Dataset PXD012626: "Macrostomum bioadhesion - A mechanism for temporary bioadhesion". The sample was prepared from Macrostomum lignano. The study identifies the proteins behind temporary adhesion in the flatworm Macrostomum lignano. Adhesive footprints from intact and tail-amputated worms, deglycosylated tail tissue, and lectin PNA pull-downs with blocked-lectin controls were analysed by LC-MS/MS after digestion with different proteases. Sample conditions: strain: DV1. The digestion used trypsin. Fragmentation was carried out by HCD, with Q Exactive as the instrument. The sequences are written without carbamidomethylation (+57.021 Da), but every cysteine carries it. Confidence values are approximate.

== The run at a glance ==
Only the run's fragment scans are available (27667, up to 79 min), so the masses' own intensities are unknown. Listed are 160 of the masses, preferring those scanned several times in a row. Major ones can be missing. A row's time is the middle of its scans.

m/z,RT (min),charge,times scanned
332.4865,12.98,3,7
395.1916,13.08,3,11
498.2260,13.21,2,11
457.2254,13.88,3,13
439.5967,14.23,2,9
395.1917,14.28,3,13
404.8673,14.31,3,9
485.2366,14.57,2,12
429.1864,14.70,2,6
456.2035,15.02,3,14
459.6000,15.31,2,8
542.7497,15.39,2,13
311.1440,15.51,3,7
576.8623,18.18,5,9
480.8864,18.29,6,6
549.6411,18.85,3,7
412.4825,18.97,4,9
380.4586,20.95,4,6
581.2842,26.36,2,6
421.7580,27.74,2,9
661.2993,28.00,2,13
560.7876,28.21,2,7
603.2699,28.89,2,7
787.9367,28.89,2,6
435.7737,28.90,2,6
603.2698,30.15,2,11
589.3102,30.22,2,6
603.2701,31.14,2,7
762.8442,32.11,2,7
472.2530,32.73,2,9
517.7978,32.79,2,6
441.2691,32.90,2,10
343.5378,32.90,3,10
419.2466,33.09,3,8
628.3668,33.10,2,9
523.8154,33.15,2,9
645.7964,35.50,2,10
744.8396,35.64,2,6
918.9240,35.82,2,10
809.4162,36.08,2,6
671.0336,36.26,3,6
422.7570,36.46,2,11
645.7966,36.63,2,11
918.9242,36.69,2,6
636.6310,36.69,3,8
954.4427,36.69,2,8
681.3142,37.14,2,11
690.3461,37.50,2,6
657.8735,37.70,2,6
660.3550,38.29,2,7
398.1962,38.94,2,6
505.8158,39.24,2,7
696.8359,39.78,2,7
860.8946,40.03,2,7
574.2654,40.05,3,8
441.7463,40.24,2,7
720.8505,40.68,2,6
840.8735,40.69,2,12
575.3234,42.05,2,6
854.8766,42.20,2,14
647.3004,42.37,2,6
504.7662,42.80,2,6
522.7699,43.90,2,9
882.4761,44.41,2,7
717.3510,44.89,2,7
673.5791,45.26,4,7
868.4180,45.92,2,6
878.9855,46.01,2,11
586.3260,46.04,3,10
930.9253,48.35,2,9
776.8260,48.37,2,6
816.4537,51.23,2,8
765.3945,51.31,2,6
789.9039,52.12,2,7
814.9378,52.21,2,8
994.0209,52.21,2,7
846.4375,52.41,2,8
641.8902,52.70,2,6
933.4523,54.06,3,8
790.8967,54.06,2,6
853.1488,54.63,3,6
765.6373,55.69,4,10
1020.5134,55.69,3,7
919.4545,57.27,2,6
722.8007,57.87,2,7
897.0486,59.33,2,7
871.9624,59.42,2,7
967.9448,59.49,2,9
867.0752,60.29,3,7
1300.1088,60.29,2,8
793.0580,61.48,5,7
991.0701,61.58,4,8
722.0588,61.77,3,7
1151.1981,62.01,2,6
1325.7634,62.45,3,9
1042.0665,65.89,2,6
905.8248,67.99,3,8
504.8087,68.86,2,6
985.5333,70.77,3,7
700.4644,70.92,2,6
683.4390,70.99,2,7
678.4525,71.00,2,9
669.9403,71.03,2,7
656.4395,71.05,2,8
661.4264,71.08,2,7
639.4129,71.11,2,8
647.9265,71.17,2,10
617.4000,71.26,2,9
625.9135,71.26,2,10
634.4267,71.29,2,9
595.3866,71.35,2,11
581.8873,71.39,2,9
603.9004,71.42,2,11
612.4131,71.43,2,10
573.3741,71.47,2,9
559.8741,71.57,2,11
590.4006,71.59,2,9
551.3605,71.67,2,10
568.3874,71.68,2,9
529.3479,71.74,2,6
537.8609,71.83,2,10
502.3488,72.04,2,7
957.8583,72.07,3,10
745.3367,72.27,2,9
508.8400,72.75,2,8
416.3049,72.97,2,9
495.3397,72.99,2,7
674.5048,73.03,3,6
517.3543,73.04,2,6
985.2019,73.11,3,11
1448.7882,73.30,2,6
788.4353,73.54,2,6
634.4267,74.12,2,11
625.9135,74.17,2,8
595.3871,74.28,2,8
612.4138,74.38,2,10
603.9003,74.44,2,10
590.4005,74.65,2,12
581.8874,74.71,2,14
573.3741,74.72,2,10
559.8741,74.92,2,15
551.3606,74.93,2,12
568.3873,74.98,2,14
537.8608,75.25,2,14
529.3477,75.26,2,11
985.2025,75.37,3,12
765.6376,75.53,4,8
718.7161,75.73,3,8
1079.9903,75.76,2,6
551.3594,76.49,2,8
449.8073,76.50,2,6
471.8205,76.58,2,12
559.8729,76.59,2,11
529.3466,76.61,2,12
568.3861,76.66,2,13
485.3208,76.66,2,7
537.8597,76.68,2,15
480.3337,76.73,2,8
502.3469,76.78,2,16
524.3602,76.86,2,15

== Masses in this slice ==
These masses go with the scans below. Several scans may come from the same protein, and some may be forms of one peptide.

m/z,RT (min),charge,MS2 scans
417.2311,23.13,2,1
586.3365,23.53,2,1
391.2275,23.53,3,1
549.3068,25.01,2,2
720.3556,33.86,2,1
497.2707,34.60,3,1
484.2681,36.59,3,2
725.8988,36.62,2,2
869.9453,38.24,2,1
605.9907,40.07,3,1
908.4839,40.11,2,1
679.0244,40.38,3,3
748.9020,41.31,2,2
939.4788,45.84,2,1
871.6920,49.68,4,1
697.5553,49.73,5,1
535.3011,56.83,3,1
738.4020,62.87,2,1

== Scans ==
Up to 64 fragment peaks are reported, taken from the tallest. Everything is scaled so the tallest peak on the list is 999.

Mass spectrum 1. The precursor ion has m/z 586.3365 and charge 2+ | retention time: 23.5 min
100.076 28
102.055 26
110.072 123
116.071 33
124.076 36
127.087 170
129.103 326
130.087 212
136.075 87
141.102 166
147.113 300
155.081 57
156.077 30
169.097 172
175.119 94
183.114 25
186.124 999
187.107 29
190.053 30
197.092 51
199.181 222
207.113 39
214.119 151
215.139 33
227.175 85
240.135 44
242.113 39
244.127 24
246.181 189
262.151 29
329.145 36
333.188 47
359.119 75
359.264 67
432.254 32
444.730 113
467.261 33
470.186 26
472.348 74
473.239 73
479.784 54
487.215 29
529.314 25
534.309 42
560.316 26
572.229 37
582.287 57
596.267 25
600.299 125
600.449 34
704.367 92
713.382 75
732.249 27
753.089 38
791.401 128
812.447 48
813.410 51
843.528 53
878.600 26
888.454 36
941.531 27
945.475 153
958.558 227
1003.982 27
Matched peaks:
ion	m/z
a2	186.124
y1-H2O	129.103
y1	147.113
y8	958.558
y1-NH3	130.087
y2	246.181
b2	214.119
internal DNE	359.119
y4	472.348
y3	359.264
y8++	479.784
y7	843.528
b2-NH3	197.092
b7	813.410
b5	572.229
b3	329.145
y5	600.449
internal DNEK	487.215
y8-NH3	941.531
Imm-E	102.055
y9++	529.314
Top candidate: NVDNEKLIVK
Chance of being right: 99%
From: IF rod domain-containing protein (BOX15_Mlig002432g2, A0A267DRI3)
Further peaks fit a co-eluting peptide: ILGPSGSQVASR [z=2] - y1 175.119, b2 227.175, y2 262.151, y3 333.188, y4 432.254, y5 560.316, y7 704.367, y8 791.401, y9 888.454, y10 945.475

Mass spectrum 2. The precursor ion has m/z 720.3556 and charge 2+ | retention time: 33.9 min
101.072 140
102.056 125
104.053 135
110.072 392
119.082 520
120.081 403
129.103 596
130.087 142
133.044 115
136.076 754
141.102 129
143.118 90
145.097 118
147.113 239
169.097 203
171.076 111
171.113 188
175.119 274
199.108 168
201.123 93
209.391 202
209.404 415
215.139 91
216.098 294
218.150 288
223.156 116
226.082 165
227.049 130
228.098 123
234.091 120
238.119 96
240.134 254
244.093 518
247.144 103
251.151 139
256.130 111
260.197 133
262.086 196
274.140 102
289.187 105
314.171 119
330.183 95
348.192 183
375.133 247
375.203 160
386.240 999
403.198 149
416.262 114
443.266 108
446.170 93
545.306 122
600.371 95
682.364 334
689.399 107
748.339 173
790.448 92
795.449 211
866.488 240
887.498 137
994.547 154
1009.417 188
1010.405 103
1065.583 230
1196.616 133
Matched peaks:
ion	m/z
b2	244.093
Imm-H	110.072
y5	682.364
a2	216.098
y1	175.119
b3	375.133
y7	866.488
y9	1065.583
y6	795.449
b2-H2O	226.082
y8	994.547
Imm-Q	101.072
Imm-M	104.053
y10	1196.616
Imm-E	102.056
y4	545.306
y3	416.262
b4	446.170
Top candidate: NEMAQALHEIQR
Chance of being right: 99%
From: IF rod domain-containing protein (BOX15_Mlig002432g2, A0A267DRI3)

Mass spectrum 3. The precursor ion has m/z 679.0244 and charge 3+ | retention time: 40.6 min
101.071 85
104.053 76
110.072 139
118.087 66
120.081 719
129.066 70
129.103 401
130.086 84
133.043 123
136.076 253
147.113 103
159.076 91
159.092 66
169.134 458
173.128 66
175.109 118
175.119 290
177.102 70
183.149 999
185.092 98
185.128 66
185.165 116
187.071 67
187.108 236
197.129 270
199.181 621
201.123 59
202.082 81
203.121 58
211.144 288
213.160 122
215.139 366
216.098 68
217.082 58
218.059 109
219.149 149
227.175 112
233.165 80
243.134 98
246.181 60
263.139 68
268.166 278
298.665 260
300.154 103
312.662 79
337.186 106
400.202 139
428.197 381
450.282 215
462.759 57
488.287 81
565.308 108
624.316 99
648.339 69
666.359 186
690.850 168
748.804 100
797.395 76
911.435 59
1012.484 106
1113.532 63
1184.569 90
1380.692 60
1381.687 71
Matched peaks:
ion	m/z
Imm-F	120.081
a2	199.181
internal PIGC	428.197
y1	175.119
internal PIG	268.166
y3	450.282
y5	666.359
y12++	690.850
Imm-C(cam)	133.043
b2	227.175
y4	565.308
y8	1012.484
internal PIGCPV	624.316
y10	1184.569
y6	797.395
Imm-M	104.053
y12 isotope	1381.687
y5-H2O	648.339
y9	1113.532
y12	1380.692
y7	911.435
Top candidate: LIPIGCPVATTNMTDFKR via the M+1 peak
Chance of being right: 99%
From: Thioredoxin (A0A1I8GD84)

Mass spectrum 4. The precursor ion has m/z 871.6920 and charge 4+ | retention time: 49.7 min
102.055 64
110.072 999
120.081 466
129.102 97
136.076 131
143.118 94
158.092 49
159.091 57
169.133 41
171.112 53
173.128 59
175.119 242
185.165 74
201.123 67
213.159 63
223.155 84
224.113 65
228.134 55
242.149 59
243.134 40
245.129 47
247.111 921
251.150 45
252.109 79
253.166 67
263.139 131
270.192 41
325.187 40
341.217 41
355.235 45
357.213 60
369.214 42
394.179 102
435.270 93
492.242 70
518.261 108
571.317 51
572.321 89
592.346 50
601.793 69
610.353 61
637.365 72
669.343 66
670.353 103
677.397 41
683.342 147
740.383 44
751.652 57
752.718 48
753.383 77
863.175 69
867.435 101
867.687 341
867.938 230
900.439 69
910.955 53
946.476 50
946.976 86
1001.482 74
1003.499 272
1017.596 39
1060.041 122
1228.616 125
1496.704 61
Matched peaks:
ion	m/z
Imm-H	110.072
Imm-F	120.081
p-NH3++++ isotope	867.687
y17++	1003.499
y1	175.119
p-NH3++++ 2nd isotope	867.938
b12++	683.342
b11	1228.616
y18++	1060.041
b6	670.353
p-NH3++++	867.435
y3	435.270
y16++ isotope	946.976
internal HI-CO	223.155
internal NH	252.109
b7-H2O	753.383
b9	1001.482
b9-H2O++	492.242
b8	900.439
b2-NH3	253.166
internal SL	201.123
y17+++	669.343
internal NH-CO	224.113
Imm-E	102.055
internal SL-CO	173.128
internal LN	228.134
y15++	910.955
y16++	946.476
y1-NH3	158.092
y19+++	752.718
internal HI	251.150
y5	677.397
b2	270.192
internal EL	243.134
Top candidate: LRGDLDTETLNHINAENSAQSLREELEFLR
Chance of being right: 90%
From: IF rod domain-containing protein (BOX15_Mlig002432g2, A0A267DRI3)

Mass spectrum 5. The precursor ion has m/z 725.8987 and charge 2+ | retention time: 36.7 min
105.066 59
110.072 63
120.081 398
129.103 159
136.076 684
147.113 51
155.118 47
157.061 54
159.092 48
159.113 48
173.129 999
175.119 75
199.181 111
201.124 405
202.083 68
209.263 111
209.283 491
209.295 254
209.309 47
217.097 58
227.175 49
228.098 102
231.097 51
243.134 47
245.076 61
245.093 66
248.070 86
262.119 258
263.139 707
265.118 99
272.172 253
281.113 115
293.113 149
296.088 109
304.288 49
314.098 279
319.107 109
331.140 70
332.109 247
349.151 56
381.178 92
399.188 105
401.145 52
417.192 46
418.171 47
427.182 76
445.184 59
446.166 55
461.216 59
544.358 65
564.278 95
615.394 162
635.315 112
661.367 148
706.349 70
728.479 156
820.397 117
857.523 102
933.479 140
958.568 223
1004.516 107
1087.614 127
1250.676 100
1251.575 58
Matched peaks:
ion	m/z
a2	173.129
Imm-Y	136.076
b2	201.124
y8	958.568
y5	615.394
y1-H2O	129.103
y6	728.479
y9	1087.614
y7	857.523
y10	1250.676
y4	544.358
y1	147.113
Top candidate: SLYETELAQLRK
Chance of being right: 99%
From: IF rod domain-containing protein (BOX15_Mlig002432g2, A0A267DRI3)

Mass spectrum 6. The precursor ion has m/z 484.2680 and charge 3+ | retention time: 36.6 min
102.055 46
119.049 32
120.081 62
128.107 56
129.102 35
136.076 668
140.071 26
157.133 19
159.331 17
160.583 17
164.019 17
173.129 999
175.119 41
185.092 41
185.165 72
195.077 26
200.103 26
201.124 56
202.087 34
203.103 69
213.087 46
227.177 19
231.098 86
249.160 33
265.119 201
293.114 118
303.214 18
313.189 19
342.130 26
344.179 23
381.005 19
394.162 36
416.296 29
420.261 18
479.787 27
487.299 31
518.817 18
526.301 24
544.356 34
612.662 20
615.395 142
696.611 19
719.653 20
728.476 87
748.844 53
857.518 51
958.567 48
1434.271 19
The same neutral mass as scan 5, at another charge and at about the same time. The peaks in common include scan 5's b2, y4, y5, y6, y7 and y8.
Matched peaks:
ion	m/z
a2	173.129
Imm-Y	136.076
internal YE-CO	265.119
y5	615.395
internal YE	293.114
y6	728.476
internal ET	231.098
internal ET-CO	203.103
b2	201.124
y7	857.518
y8	958.567
internal ET-H2O	213.087
Imm-E	102.055
internal YET	394.162
y1-H2O	129.102
y4	544.356
y3	416.296
y8++	479.787
internal AQ	200.103
internal TEL	344.179
internal LAQ	313.189
y7-H2O++	420.261
y2	303.214
Top candidate: SLYETELAQLRK
Chance of being right: 99%
From: IF rod domain-containing protein (BOX15_Mlig002432g2, A0A267DRI3)

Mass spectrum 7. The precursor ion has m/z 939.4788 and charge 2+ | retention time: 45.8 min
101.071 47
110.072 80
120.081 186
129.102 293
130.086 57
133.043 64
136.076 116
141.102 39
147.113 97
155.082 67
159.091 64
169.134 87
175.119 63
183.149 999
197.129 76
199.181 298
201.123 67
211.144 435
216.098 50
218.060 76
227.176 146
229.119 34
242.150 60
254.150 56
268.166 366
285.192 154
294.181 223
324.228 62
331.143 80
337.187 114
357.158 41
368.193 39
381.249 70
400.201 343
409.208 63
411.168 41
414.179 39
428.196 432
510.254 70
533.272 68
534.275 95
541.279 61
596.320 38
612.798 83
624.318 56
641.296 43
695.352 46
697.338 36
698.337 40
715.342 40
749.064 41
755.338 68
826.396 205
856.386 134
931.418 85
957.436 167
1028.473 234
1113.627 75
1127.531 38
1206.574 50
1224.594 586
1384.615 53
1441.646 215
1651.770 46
Matched peaks:
ion	m/z
y11	1224.594
internal PIGC	428.196
internal PIG	268.166
a2	199.181
y1-H2O	129.102
y9	1028.473
y2	294.181
y13	1441.646
y15++	826.396
Imm-F	120.081
y8	957.436
b2	227.176
y7	856.386
y1	147.113
y11++	612.798
internal IGC	331.143
internal IPIG	381.249
y4	510.254
y6	755.338
Imm-C(cam)	133.043
y3	409.208
b3	324.228
y1-NH3	130.086
internal PIGCPV	624.318
y12	1384.615
y11-H2O	1206.574
y15	1651.770
y5	641.296
internal CPV	357.158
internal GCPV	414.179
y10	1127.531
Top candidate: LIPIGCPVATTNMTDFK
Chance of being right: 99%
From: Thioredoxin (A0A1I8GD84)

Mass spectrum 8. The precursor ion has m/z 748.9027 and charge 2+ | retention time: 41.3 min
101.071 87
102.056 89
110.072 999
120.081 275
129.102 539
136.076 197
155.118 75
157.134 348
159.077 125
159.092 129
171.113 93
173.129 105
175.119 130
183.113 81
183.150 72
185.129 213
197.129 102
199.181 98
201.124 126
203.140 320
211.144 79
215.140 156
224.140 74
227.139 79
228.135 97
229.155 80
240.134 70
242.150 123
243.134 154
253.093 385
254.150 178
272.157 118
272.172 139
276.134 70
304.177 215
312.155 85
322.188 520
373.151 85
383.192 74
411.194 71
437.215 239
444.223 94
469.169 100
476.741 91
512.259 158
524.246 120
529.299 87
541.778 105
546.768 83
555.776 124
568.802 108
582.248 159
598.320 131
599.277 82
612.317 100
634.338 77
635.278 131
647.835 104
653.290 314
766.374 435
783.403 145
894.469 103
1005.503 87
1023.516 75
Matched peaks:
ion	m/z
Imm-H	110.072
b3	322.188
b7	766.374
internal HD	253.093
a2	157.134
y2	203.140
b6	653.290
b4	437.215
b3-H2O	304.177
b2	185.129
b9++	512.259
internal EL-CO	215.140
internal EL	243.134
b6-H2O	635.278
internal LS	201.124
internal SA	159.077
b5	524.246
b10++	568.802
internal LS-CO	173.129
b12++	647.835
b8	894.469
b11++	612.317
internal HDSE	469.169
Imm-E	102.056
b9-H2O	1005.503
internal LS-H2O	183.113
b9	1023.516
Top candidate: ALHDSELKELSALA
Chance of being right: 99%
From: IF rod domain-containing protein (BOX15_Mlig002432g2, A0A267DRI3)

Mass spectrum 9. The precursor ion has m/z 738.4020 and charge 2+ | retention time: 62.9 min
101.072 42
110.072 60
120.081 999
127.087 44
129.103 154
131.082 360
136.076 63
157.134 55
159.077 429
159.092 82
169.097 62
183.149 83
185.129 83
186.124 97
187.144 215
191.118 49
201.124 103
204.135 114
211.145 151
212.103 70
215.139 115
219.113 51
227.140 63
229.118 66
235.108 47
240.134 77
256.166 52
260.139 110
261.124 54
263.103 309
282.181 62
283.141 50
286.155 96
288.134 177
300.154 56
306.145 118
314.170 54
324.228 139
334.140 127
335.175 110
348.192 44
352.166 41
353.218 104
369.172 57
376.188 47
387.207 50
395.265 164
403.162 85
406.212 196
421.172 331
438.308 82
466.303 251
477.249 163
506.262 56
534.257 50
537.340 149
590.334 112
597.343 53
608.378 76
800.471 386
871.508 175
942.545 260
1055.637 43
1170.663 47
Matched peaks:
ion	m/z
Imm-F	120.081
b2	159.077
y8	800.471
a2	131.082
b4	421.172
internal FD	263.103
y10	942.545
internal PLLAA	466.303
y4	406.212
b3-H2O	288.134
y9	871.508
internal APLL	395.265
y5	477.249
y1-H2O	129.103
internal PL	211.145
internal PLL	324.228
internal AFD	334.140
b3	306.145
y2	204.135
y6	590.334
y3	335.175
internal IAAP	353.218
internal DI-CO	201.124
y2-H2O	186.124
b4-H2O	403.162
internal PL-CO	183.149
internal IA	185.129
internal AAP	240.134
internal DI	229.118
internal APL	282.181
internal AP	169.097
a5	506.262
internal DIA	300.154
internal IA-CO	157.134
internal PLLAAM	597.343
internal IAA	256.166
internal AF	219.113
internal LAAM	387.207
b5	534.257
internal AF-CO	191.118
y12	1170.663
internal FDI	376.188
internal FD-CO	235.108
y11	1055.637
Top candidate: SAFDIAAPLLAAMGK
Chance of being right: 99%
From: 3-hydroxyisobutyrate dehydrogenase (BOX15_Mlig008395g5, A0A267DCH9)

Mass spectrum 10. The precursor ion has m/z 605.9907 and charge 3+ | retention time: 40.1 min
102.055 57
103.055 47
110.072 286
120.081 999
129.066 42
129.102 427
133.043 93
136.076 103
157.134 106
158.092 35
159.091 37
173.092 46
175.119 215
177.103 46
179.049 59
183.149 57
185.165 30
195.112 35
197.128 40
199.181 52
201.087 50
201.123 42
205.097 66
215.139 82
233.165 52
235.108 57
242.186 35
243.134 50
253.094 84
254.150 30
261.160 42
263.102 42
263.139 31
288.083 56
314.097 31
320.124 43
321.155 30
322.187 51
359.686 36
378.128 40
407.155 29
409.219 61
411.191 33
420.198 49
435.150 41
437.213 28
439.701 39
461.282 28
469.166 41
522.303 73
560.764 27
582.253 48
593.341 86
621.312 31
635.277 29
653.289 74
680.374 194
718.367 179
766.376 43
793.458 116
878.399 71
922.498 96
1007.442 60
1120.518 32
Relative to scan 8, the neutral mass is about 319.16 Da heavier. The peaks in common include that scan's b3, b4, b6 and b7. Shifted by that mass: that scan's y2 to 522.303 (y4 here).
Matched peaks:
ion	m/z
Imm-H	110.072
y1	175.119
y6	680.374
y7	793.458
a2	157.134
Imm-Y	136.076
y8	922.498
y5	593.341
b6	653.289
y4	522.303
y3	409.219
Imm-E	102.055
b3	322.187
b7	766.376
internal HDSE	469.166
y1-NH3	158.092
y2-NH3	321.155
b6-H2O	635.277
b4	437.213
Top candidate: ALHDSELKELSALAYR
Chance of being right: 99%
From: IF rod domain-containing protein (BOX15_Mlig002432g2, A0A267DRI3)
Further peaks fit a co-eluting peptide: FGDDFLLECPCTGKR [z=3] - b2 205.097, b3 320.124, b4 435.150, y4 461.282, y5 621.312, y6 718.367, y7 878.399, y8 1007.442, y9 1120.518

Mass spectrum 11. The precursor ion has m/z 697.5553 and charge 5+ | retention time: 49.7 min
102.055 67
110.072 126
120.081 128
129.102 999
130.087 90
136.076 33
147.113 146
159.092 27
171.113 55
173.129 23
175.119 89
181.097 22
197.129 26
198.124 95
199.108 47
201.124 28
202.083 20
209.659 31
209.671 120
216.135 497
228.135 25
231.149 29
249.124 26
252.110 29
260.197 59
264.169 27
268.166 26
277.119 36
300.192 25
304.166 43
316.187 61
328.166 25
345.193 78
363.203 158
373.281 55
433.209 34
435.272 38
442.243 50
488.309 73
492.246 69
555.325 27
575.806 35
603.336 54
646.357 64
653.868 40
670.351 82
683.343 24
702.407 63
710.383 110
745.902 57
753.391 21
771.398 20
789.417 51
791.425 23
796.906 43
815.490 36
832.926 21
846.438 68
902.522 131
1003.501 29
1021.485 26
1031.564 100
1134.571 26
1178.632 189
The same neutral mass as scan 4, at another charge and at about the same time. Shared peaks include scan 4's b6, b12++, y1, y3 and y17++.
Matched peaks:
ion	m/z
Imm-F	120.081
Imm-H	110.072
y11++	710.383
y1	175.119
b6	670.351
b9-H2O++	492.246
y14++	846.438
Imm-E	102.055
y10++	646.357
y12++	745.902
y13++	789.417
b4	442.243
b14++	796.906
y3	435.272
y17++	1003.501
b5	555.325
b12++	683.343
b7-H2O	753.391
b7	771.398
Top candidate: LRGDLDTETLNHINAENSAQSLREELEFLR
Chance of being right: 90%
From: IF rod domain-containing protein (BOX15_Mlig002432g2, A0A267DRI3)
Further peaks fit a co-eluting peptide: SKFESLVDDLIK [z=2] - y1 147.113, b2 216.135, y2 260.197, b3 363.203, y3 373.281, y4 488.309, y5 603.336, y6 702.407, b7 791.425, y7 815.490, y8 902.522, b9 1021.485, y9 1031.564, b10 1134.571, y10 1178.632

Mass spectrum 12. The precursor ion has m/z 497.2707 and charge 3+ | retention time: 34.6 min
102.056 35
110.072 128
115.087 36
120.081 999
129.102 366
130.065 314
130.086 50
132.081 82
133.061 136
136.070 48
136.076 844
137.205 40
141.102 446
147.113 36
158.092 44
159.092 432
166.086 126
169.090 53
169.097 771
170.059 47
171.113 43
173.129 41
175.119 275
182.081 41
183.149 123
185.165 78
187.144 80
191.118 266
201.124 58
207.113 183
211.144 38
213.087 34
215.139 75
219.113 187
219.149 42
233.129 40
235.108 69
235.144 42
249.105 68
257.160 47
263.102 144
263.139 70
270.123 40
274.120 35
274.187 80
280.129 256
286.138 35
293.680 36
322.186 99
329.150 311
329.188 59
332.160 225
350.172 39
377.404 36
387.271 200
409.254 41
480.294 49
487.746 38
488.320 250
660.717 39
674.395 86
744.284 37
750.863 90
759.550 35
Matched peaks:
ion	m/z
Imm-W	159.092
b2++	129.102
y1	175.119
y4	488.320
y3	387.271
y5	674.395
y2	274.187
y5-NH3++	329.188
y2-NH3	257.160
y1-NH3	158.092
Imm-E	102.056
Top candidate: KKEDLSDWTLVR
Chance of being right: 99%
From: IF rod domain-containing protein (BOX15_Mlig002432g2, A0A267DRI3)

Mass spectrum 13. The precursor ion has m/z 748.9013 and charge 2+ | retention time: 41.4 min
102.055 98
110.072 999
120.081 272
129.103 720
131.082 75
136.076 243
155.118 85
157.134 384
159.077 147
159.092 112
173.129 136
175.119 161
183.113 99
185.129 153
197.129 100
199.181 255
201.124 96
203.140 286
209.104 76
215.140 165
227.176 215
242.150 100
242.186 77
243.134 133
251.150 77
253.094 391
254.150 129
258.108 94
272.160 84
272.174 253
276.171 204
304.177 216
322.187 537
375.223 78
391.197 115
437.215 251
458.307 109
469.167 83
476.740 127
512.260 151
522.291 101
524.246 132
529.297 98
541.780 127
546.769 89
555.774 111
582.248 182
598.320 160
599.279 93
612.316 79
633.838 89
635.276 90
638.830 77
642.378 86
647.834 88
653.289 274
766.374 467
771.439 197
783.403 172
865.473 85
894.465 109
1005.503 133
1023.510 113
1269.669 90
Same precursor as scan 8 and at about the same time. Recurring here: scan 8's b6, b7, b8, b9, b9++, b11++, b12++ and y2.
Matched peaks:
ion	m/z
Imm-H	110.072
b3	322.187
b7	766.374
internal HD	253.094
a2	157.134
y2	203.140
b6	653.289
b4	437.215
b3-H2O	304.177
internal EL-CO	215.140
b2	185.129
b9++	512.260
internal SA	159.077
internal LS-CO	173.129
b9-H2O	1005.503
internal EL	243.134
b5	524.246
internal LSA-H2O	254.150
b9	1023.510
b8	894.465
internal LS-H2O	183.113
Imm-E	102.055
internal LS	201.124
b6-H2O	635.276
b12++	647.834
internal LSA	272.160
internal HDSE	469.167
b11++	612.316
internal LK	242.186
b12-H2O++	638.830
internal LH	251.150
internal SA-CO	131.082
Top candidate: ALHDSELKELSALA
Chance of being right: 99%
From: IF rod domain-containing protein (BOX15_Mlig002432g2, A0A267DRI3)

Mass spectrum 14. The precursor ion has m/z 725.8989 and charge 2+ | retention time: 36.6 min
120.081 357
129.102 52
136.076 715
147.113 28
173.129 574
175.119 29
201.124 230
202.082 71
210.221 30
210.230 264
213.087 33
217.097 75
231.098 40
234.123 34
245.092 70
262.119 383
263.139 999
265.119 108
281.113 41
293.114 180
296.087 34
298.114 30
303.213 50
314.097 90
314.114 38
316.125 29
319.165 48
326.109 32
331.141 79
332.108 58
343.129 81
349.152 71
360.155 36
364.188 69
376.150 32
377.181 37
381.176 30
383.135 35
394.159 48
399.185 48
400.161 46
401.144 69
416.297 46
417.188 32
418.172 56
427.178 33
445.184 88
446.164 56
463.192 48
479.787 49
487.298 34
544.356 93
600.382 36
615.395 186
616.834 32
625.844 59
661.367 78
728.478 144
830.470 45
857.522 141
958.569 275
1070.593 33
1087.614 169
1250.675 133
Same precursor as scan 5 and at about the same time. The peaks in common include that scan's y1, y4, y5, y6, y7, y8, y9 and y10.
Matched peaks:
ion	m/z
Imm-Y	136.076
a2	173.129
y8	958.569
b2	201.124
y5	615.395
internal YE	293.114
y9	1087.614
y6	728.478
y7	857.522
y10	1250.675
internal YE-CO	265.119
y4	544.356
b3	364.188
y10++	625.844
y1-H2O	129.102
y2	303.213
y8++	479.787
internal YET	394.159
y3	416.297
internal ET	231.098
internal ET-H2O	213.087
y9-NH3	1070.593
y10-H2O++	616.834
internal YET-H2O	376.150
y1	147.113
Top candidate: SLYETELAQLRK
Chance of being right: 99%
From: IF rod domain-containing protein (BOX15_Mlig002432g2, A0A267DRI3)

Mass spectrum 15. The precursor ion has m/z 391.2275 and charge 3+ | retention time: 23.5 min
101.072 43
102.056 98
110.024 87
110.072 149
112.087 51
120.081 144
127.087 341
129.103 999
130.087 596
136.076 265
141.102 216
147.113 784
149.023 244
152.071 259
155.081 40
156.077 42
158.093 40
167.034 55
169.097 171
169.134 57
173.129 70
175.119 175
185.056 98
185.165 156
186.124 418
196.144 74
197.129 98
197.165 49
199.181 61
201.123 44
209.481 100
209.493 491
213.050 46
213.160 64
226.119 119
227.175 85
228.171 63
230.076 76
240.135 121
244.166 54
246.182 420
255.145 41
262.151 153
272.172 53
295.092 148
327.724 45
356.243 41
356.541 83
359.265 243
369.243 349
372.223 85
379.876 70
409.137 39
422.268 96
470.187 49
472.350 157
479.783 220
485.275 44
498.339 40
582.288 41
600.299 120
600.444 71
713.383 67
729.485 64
The same neutral mass as scan 1, at another charge and at about the same time. Shared peaks include that scan's y1, y2, y3, y4, y5 and y8++.
Matched peaks:
ion	m/z
y1-H2O	129.103
y1	147.113
y1-NH3	130.087
y2	246.182
a2	186.124
y3	359.265
y8++	479.783
y4	472.350
Imm-E	102.056
y7++	422.268
y5	600.444
y6	729.485
y2-H2O	228.171
internal NEKL	485.275
y6-H2O++	356.243
Top candidate: NVDNEKLIVK
Chance of being right: 99%
From: IF rod domain-containing protein (BOX15_Mlig002432g2, A0A267DRI3)

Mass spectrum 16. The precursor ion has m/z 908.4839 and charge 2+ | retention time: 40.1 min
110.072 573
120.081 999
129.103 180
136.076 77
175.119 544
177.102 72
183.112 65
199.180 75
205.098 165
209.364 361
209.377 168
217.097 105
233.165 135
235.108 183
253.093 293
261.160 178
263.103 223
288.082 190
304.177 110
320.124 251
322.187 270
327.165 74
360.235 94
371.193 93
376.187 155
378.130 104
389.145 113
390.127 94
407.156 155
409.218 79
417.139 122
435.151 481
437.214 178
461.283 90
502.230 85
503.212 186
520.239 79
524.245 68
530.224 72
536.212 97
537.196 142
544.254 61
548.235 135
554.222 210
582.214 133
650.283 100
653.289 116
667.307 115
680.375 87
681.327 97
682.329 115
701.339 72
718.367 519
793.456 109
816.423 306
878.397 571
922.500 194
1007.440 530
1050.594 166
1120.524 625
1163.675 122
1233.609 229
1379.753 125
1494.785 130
The same neutral mass as scan 10, in a different charge state and at about the same time. The peaks in common include that scan's b3, b4, b6, y1, y3, y6, y7 and y8.
Matched peaks:
ion	m/z
Imm-H	110.072
y1	175.119
y14++	816.423
b3	322.187
y8	922.500
b4	437.214
y9	1050.594
y13	1494.785
y12	1379.753
y10	1163.675
b6	653.289
b3-H2O	304.177
y7	793.456
y6	680.375
y3	409.218
Imm-Y	136.076
b5	524.245
Top candidate: ALHDSELKELSALAYR
Chance of being right: 99%
From: IF rod domain-containing protein (BOX15_Mlig002432g2, A0A267DRI3)
Further peaks fit a co-eluting peptide: FGDDFLLECPCTGKR [z=2] - b2 205.098, b3 320.124, y3 360.235, b4 435.151, y4 461.283, y6 718.367, y7 878.397, y8 1007.440, y9 1120.524, y10 1233.609

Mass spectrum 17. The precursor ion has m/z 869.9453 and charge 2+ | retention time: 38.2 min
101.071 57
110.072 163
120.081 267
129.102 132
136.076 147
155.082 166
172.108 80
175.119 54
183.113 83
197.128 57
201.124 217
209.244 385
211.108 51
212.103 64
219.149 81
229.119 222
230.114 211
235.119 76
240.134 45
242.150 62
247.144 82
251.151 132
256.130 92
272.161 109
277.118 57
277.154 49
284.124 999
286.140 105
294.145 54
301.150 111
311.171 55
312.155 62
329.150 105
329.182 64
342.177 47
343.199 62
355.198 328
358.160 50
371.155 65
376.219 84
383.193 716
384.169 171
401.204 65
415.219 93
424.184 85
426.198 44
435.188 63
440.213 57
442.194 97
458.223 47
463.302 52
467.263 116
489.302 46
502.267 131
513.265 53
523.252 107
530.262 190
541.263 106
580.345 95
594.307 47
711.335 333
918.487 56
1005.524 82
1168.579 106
Matched peaks:
ion	m/z
b2	229.119
a2	201.124
Imm-Y	136.076
y1-H2O	129.102
y12	1168.579
y4	376.219
y11	1005.524
b3-H2O	312.155
b4-H2O	440.213
Imm-Q	101.071
y10	918.487
b2-H2O	211.108
b4	458.223
y5	489.302
Top candidate: EVTQIYSGSDGLLAASK
Chance of being right: 90%
From: 3-hydroxyisobutyrate dehydrogenase (BOX15_Mlig008395g5, A0A267DCH9)

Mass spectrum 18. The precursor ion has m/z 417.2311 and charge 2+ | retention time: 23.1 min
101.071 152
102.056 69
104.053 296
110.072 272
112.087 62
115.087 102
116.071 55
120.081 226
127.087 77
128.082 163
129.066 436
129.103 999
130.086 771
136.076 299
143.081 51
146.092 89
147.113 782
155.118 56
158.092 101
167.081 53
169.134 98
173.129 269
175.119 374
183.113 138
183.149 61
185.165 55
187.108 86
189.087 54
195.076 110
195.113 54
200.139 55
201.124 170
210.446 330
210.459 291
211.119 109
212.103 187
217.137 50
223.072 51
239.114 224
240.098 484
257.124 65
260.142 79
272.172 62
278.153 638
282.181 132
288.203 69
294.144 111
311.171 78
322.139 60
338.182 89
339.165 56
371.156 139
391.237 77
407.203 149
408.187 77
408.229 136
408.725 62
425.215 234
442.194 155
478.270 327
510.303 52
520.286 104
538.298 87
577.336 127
Matched peaks:
ion	m/z
y1-H2O	129.103
y1	147.113
y1-NH3	130.086
y2	278.153
b2-NH3	240.098
y4	478.270
Imm-M	104.053
b4-H2O	425.215
b2-H2O	239.114
a1	101.071
p-H2O++	408.229
y5	577.336
b3-H2O	338.182
b5-H2O	538.298
y2-H2O	260.142
y3	391.237
b2	257.124
b3-NH3	339.165
Top candidate: QQVSIMK
Chance of being right: 95%
From: IF rod domain-containing protein (BOX15_Mlig002432g2, A0A267DRI3)

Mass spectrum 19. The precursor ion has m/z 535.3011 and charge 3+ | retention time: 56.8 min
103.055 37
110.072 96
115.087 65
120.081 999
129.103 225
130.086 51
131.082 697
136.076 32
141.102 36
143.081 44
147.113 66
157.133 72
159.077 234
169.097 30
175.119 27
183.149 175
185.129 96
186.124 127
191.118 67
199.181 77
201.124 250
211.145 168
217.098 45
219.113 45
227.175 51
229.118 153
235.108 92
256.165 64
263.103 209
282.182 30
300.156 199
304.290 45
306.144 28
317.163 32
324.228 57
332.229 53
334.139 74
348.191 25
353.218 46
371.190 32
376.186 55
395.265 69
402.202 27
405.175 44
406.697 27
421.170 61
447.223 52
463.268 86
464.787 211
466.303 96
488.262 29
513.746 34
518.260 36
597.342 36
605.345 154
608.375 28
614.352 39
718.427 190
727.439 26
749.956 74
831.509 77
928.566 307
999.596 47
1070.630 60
Against scan 9, the neutral mass is about 128.09 Da heavier. Shared peaks include scan 9's b2, b3 and b4. Shifted by that mass: scan 9's y2 to 332.229 (y3 here), y3 to 463.268 (y4 here), y5 to 605.345 (y6 here), y6 to 718.427 (y7 here), y8 to 928.566 (y9 here).
Matched peaks:
ion	m/z
Imm-F	120.081
a2	131.082
y9	928.566
internal DI-CO	201.124
b2	159.077
y1-H2O	129.103
y9++	464.787
internal FD	263.103
internal DIA	300.156
y7	718.427
internal PL-CO	183.149
internal PL	211.145
y6	605.345
internal DI	229.118
internal GK	186.124
internal IA	185.129
internal PLLAA	466.303
internal FD-CO	235.108
y4	463.268
y8	831.509
internal LL-CO	199.181
internal AFD	334.139
internal IA-CO	157.133
internal APLL	395.265
internal AF-CO	191.118
y1	147.113
internal AA-CO	115.087
internal IAA	256.165
b4	421.170
y11	1070.630
internal PLL	324.228
internal FDI	376.186
y3	332.229
internal AFDI	447.223
internal LL	227.175
y1-NH3	130.086
y10	999.596
internal IAAP	353.218
internal AF	219.113
internal AA	143.081
internal PLLAAM	597.342
internal AP-CO	141.102
internal DIAA	371.190
internal MGK	317.163
internal APL	282.182
internal AP	169.097
b3	306.144
Top candidate: SAFDIAAPLLAAMGKK
Chance of being right: 99%
From: 3-hydroxyisobutyrate dehydrogenase (BOX15_Mlig008395g5, A0A267DCH9)

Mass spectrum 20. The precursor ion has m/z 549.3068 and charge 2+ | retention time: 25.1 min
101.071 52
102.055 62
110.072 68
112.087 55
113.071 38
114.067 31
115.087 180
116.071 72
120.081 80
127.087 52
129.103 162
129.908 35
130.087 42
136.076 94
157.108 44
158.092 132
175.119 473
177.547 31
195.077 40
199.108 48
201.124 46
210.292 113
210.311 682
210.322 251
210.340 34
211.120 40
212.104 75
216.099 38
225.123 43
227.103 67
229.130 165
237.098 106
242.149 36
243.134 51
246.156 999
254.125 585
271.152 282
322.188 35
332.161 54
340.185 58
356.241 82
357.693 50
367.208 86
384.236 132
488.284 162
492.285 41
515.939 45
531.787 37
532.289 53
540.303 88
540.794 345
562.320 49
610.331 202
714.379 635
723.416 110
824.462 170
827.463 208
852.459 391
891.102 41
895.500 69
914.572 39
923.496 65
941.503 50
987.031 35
Matched peaks:
ion	m/z
y2	246.156
y6	714.379
b2-NH3	254.125
y1	175.119
b7	852.459
p-NH3++	540.794
b2	271.152
y7	827.463
b5	610.331
a7	824.462
y2-NH3	229.130
y4	488.284
y1-NH3	158.092
b3	384.236
b6	723.416
p-H2O++	540.303
b3-NH3	367.208
a3	356.241
a8	895.500
internal PE	227.103
b8	923.496
Imm-E	102.055
internal IPE	340.185
Imm-R-NH3	112.087
internal EL	243.134
y6++	357.693
internal PE-CO	199.108
y1-H2O	157.108
internal EL-H2O	225.123
y8++	492.285
Top candidate: NRIPELEAR
Chance of being right: 99%
From: IF rod domain-containing protein (BOX15_Mlig002432g2, A0A267DRI3)

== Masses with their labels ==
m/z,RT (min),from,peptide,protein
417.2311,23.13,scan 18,QQVSIMK,IF rod domain-containing protein (A0A267DRI3)
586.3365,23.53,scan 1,NVDNEKLIVK,IF rod domain-containing protein (A0A267DRI3)
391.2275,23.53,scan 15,NVDNEKLIVK,IF rod domain-containing protein (A0A267DRI3)
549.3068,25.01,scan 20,NRIPELEAR,IF rod domain-containing protein (A0A267DRI3)
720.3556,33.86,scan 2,NEMAQALHEIQR,IF rod domain-containing protein (A0A267DRI3)
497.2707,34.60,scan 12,KKEDLSDWTLVR,IF rod domain-containing protein (A0A267DRI3)
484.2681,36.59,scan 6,SLYETELAQLRK,IF rod domain-containing protein (A0A267DRI3)
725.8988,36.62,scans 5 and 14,SLYETELAQLRK,IF rod domain-containing protein (A0A267DRI3)
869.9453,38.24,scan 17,EVTQIYSGSDGLLAASK,3-hydroxyisobutyrate dehydrogenase (A0A267DCH9)
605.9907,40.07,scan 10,ALHDSELKELSALAYR,IF rod domain-containing protein (A0A267DRI3)
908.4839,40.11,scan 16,ALHDSELKELSALAYR,IF rod domain-containing protein (A0A267DRI3)
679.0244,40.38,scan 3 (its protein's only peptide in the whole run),LIPIGCPVATTNMTDFKR via the M+1 peak,Thioredoxin (A0A1I8GD84) (rests on one peptide)
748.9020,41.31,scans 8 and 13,ALHDSELKELSALA,IF rod domain-containing protein (A0A267DRI3)
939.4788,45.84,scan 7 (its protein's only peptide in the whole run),LIPIGCPVATTNMTDFK,Thioredoxin (A0A1I8GD84) (rests on one peptide)
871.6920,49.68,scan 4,LRGDLDTETLNHINAENSAQSLREELEFLR,IF rod domain-containing protein (A0A267DRI3)
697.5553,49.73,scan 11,LRGDLDTETLNHINAENSAQSLREELEFLR,IF rod domain-containing protein (A0A267DRI3)
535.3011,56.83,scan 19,SAFDIAAPLLAAMGKK,3-hydroxyisobutyrate dehydrogenase (A0A267DCH9)
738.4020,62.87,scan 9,SAFDIAAPLLAAMGK,3-hydroxyisobutyrate dehydrogenase (A0A267DCH9)

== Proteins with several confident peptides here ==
- Scans 1, 2, 4, 5, 6, 8, 10, 11, 12, 13, 14, 15, 16, 18 and 20: 9 peptides of IF rod domain-containing protein (BOX15_Mlig002432g2, A0A267DRI3). These scans cover residues 155-166, 255-300, 312-323, 377-385, 509-515 and 552-573 of its 641 residues.
- Scans 3 and 7: 2 peptides of Thioredoxin (A0A1I8GD84). These scans cover residues 261-278 of its 291 residues.
- Scans 9, 17 and 19: 3 peptides of 3-hydroxyisobutyrate dehydrogenase (BOX15_Mlig008395g5, A0A267DCH9). These scans cover residues 101-117 and 174-189 of its 333 residues.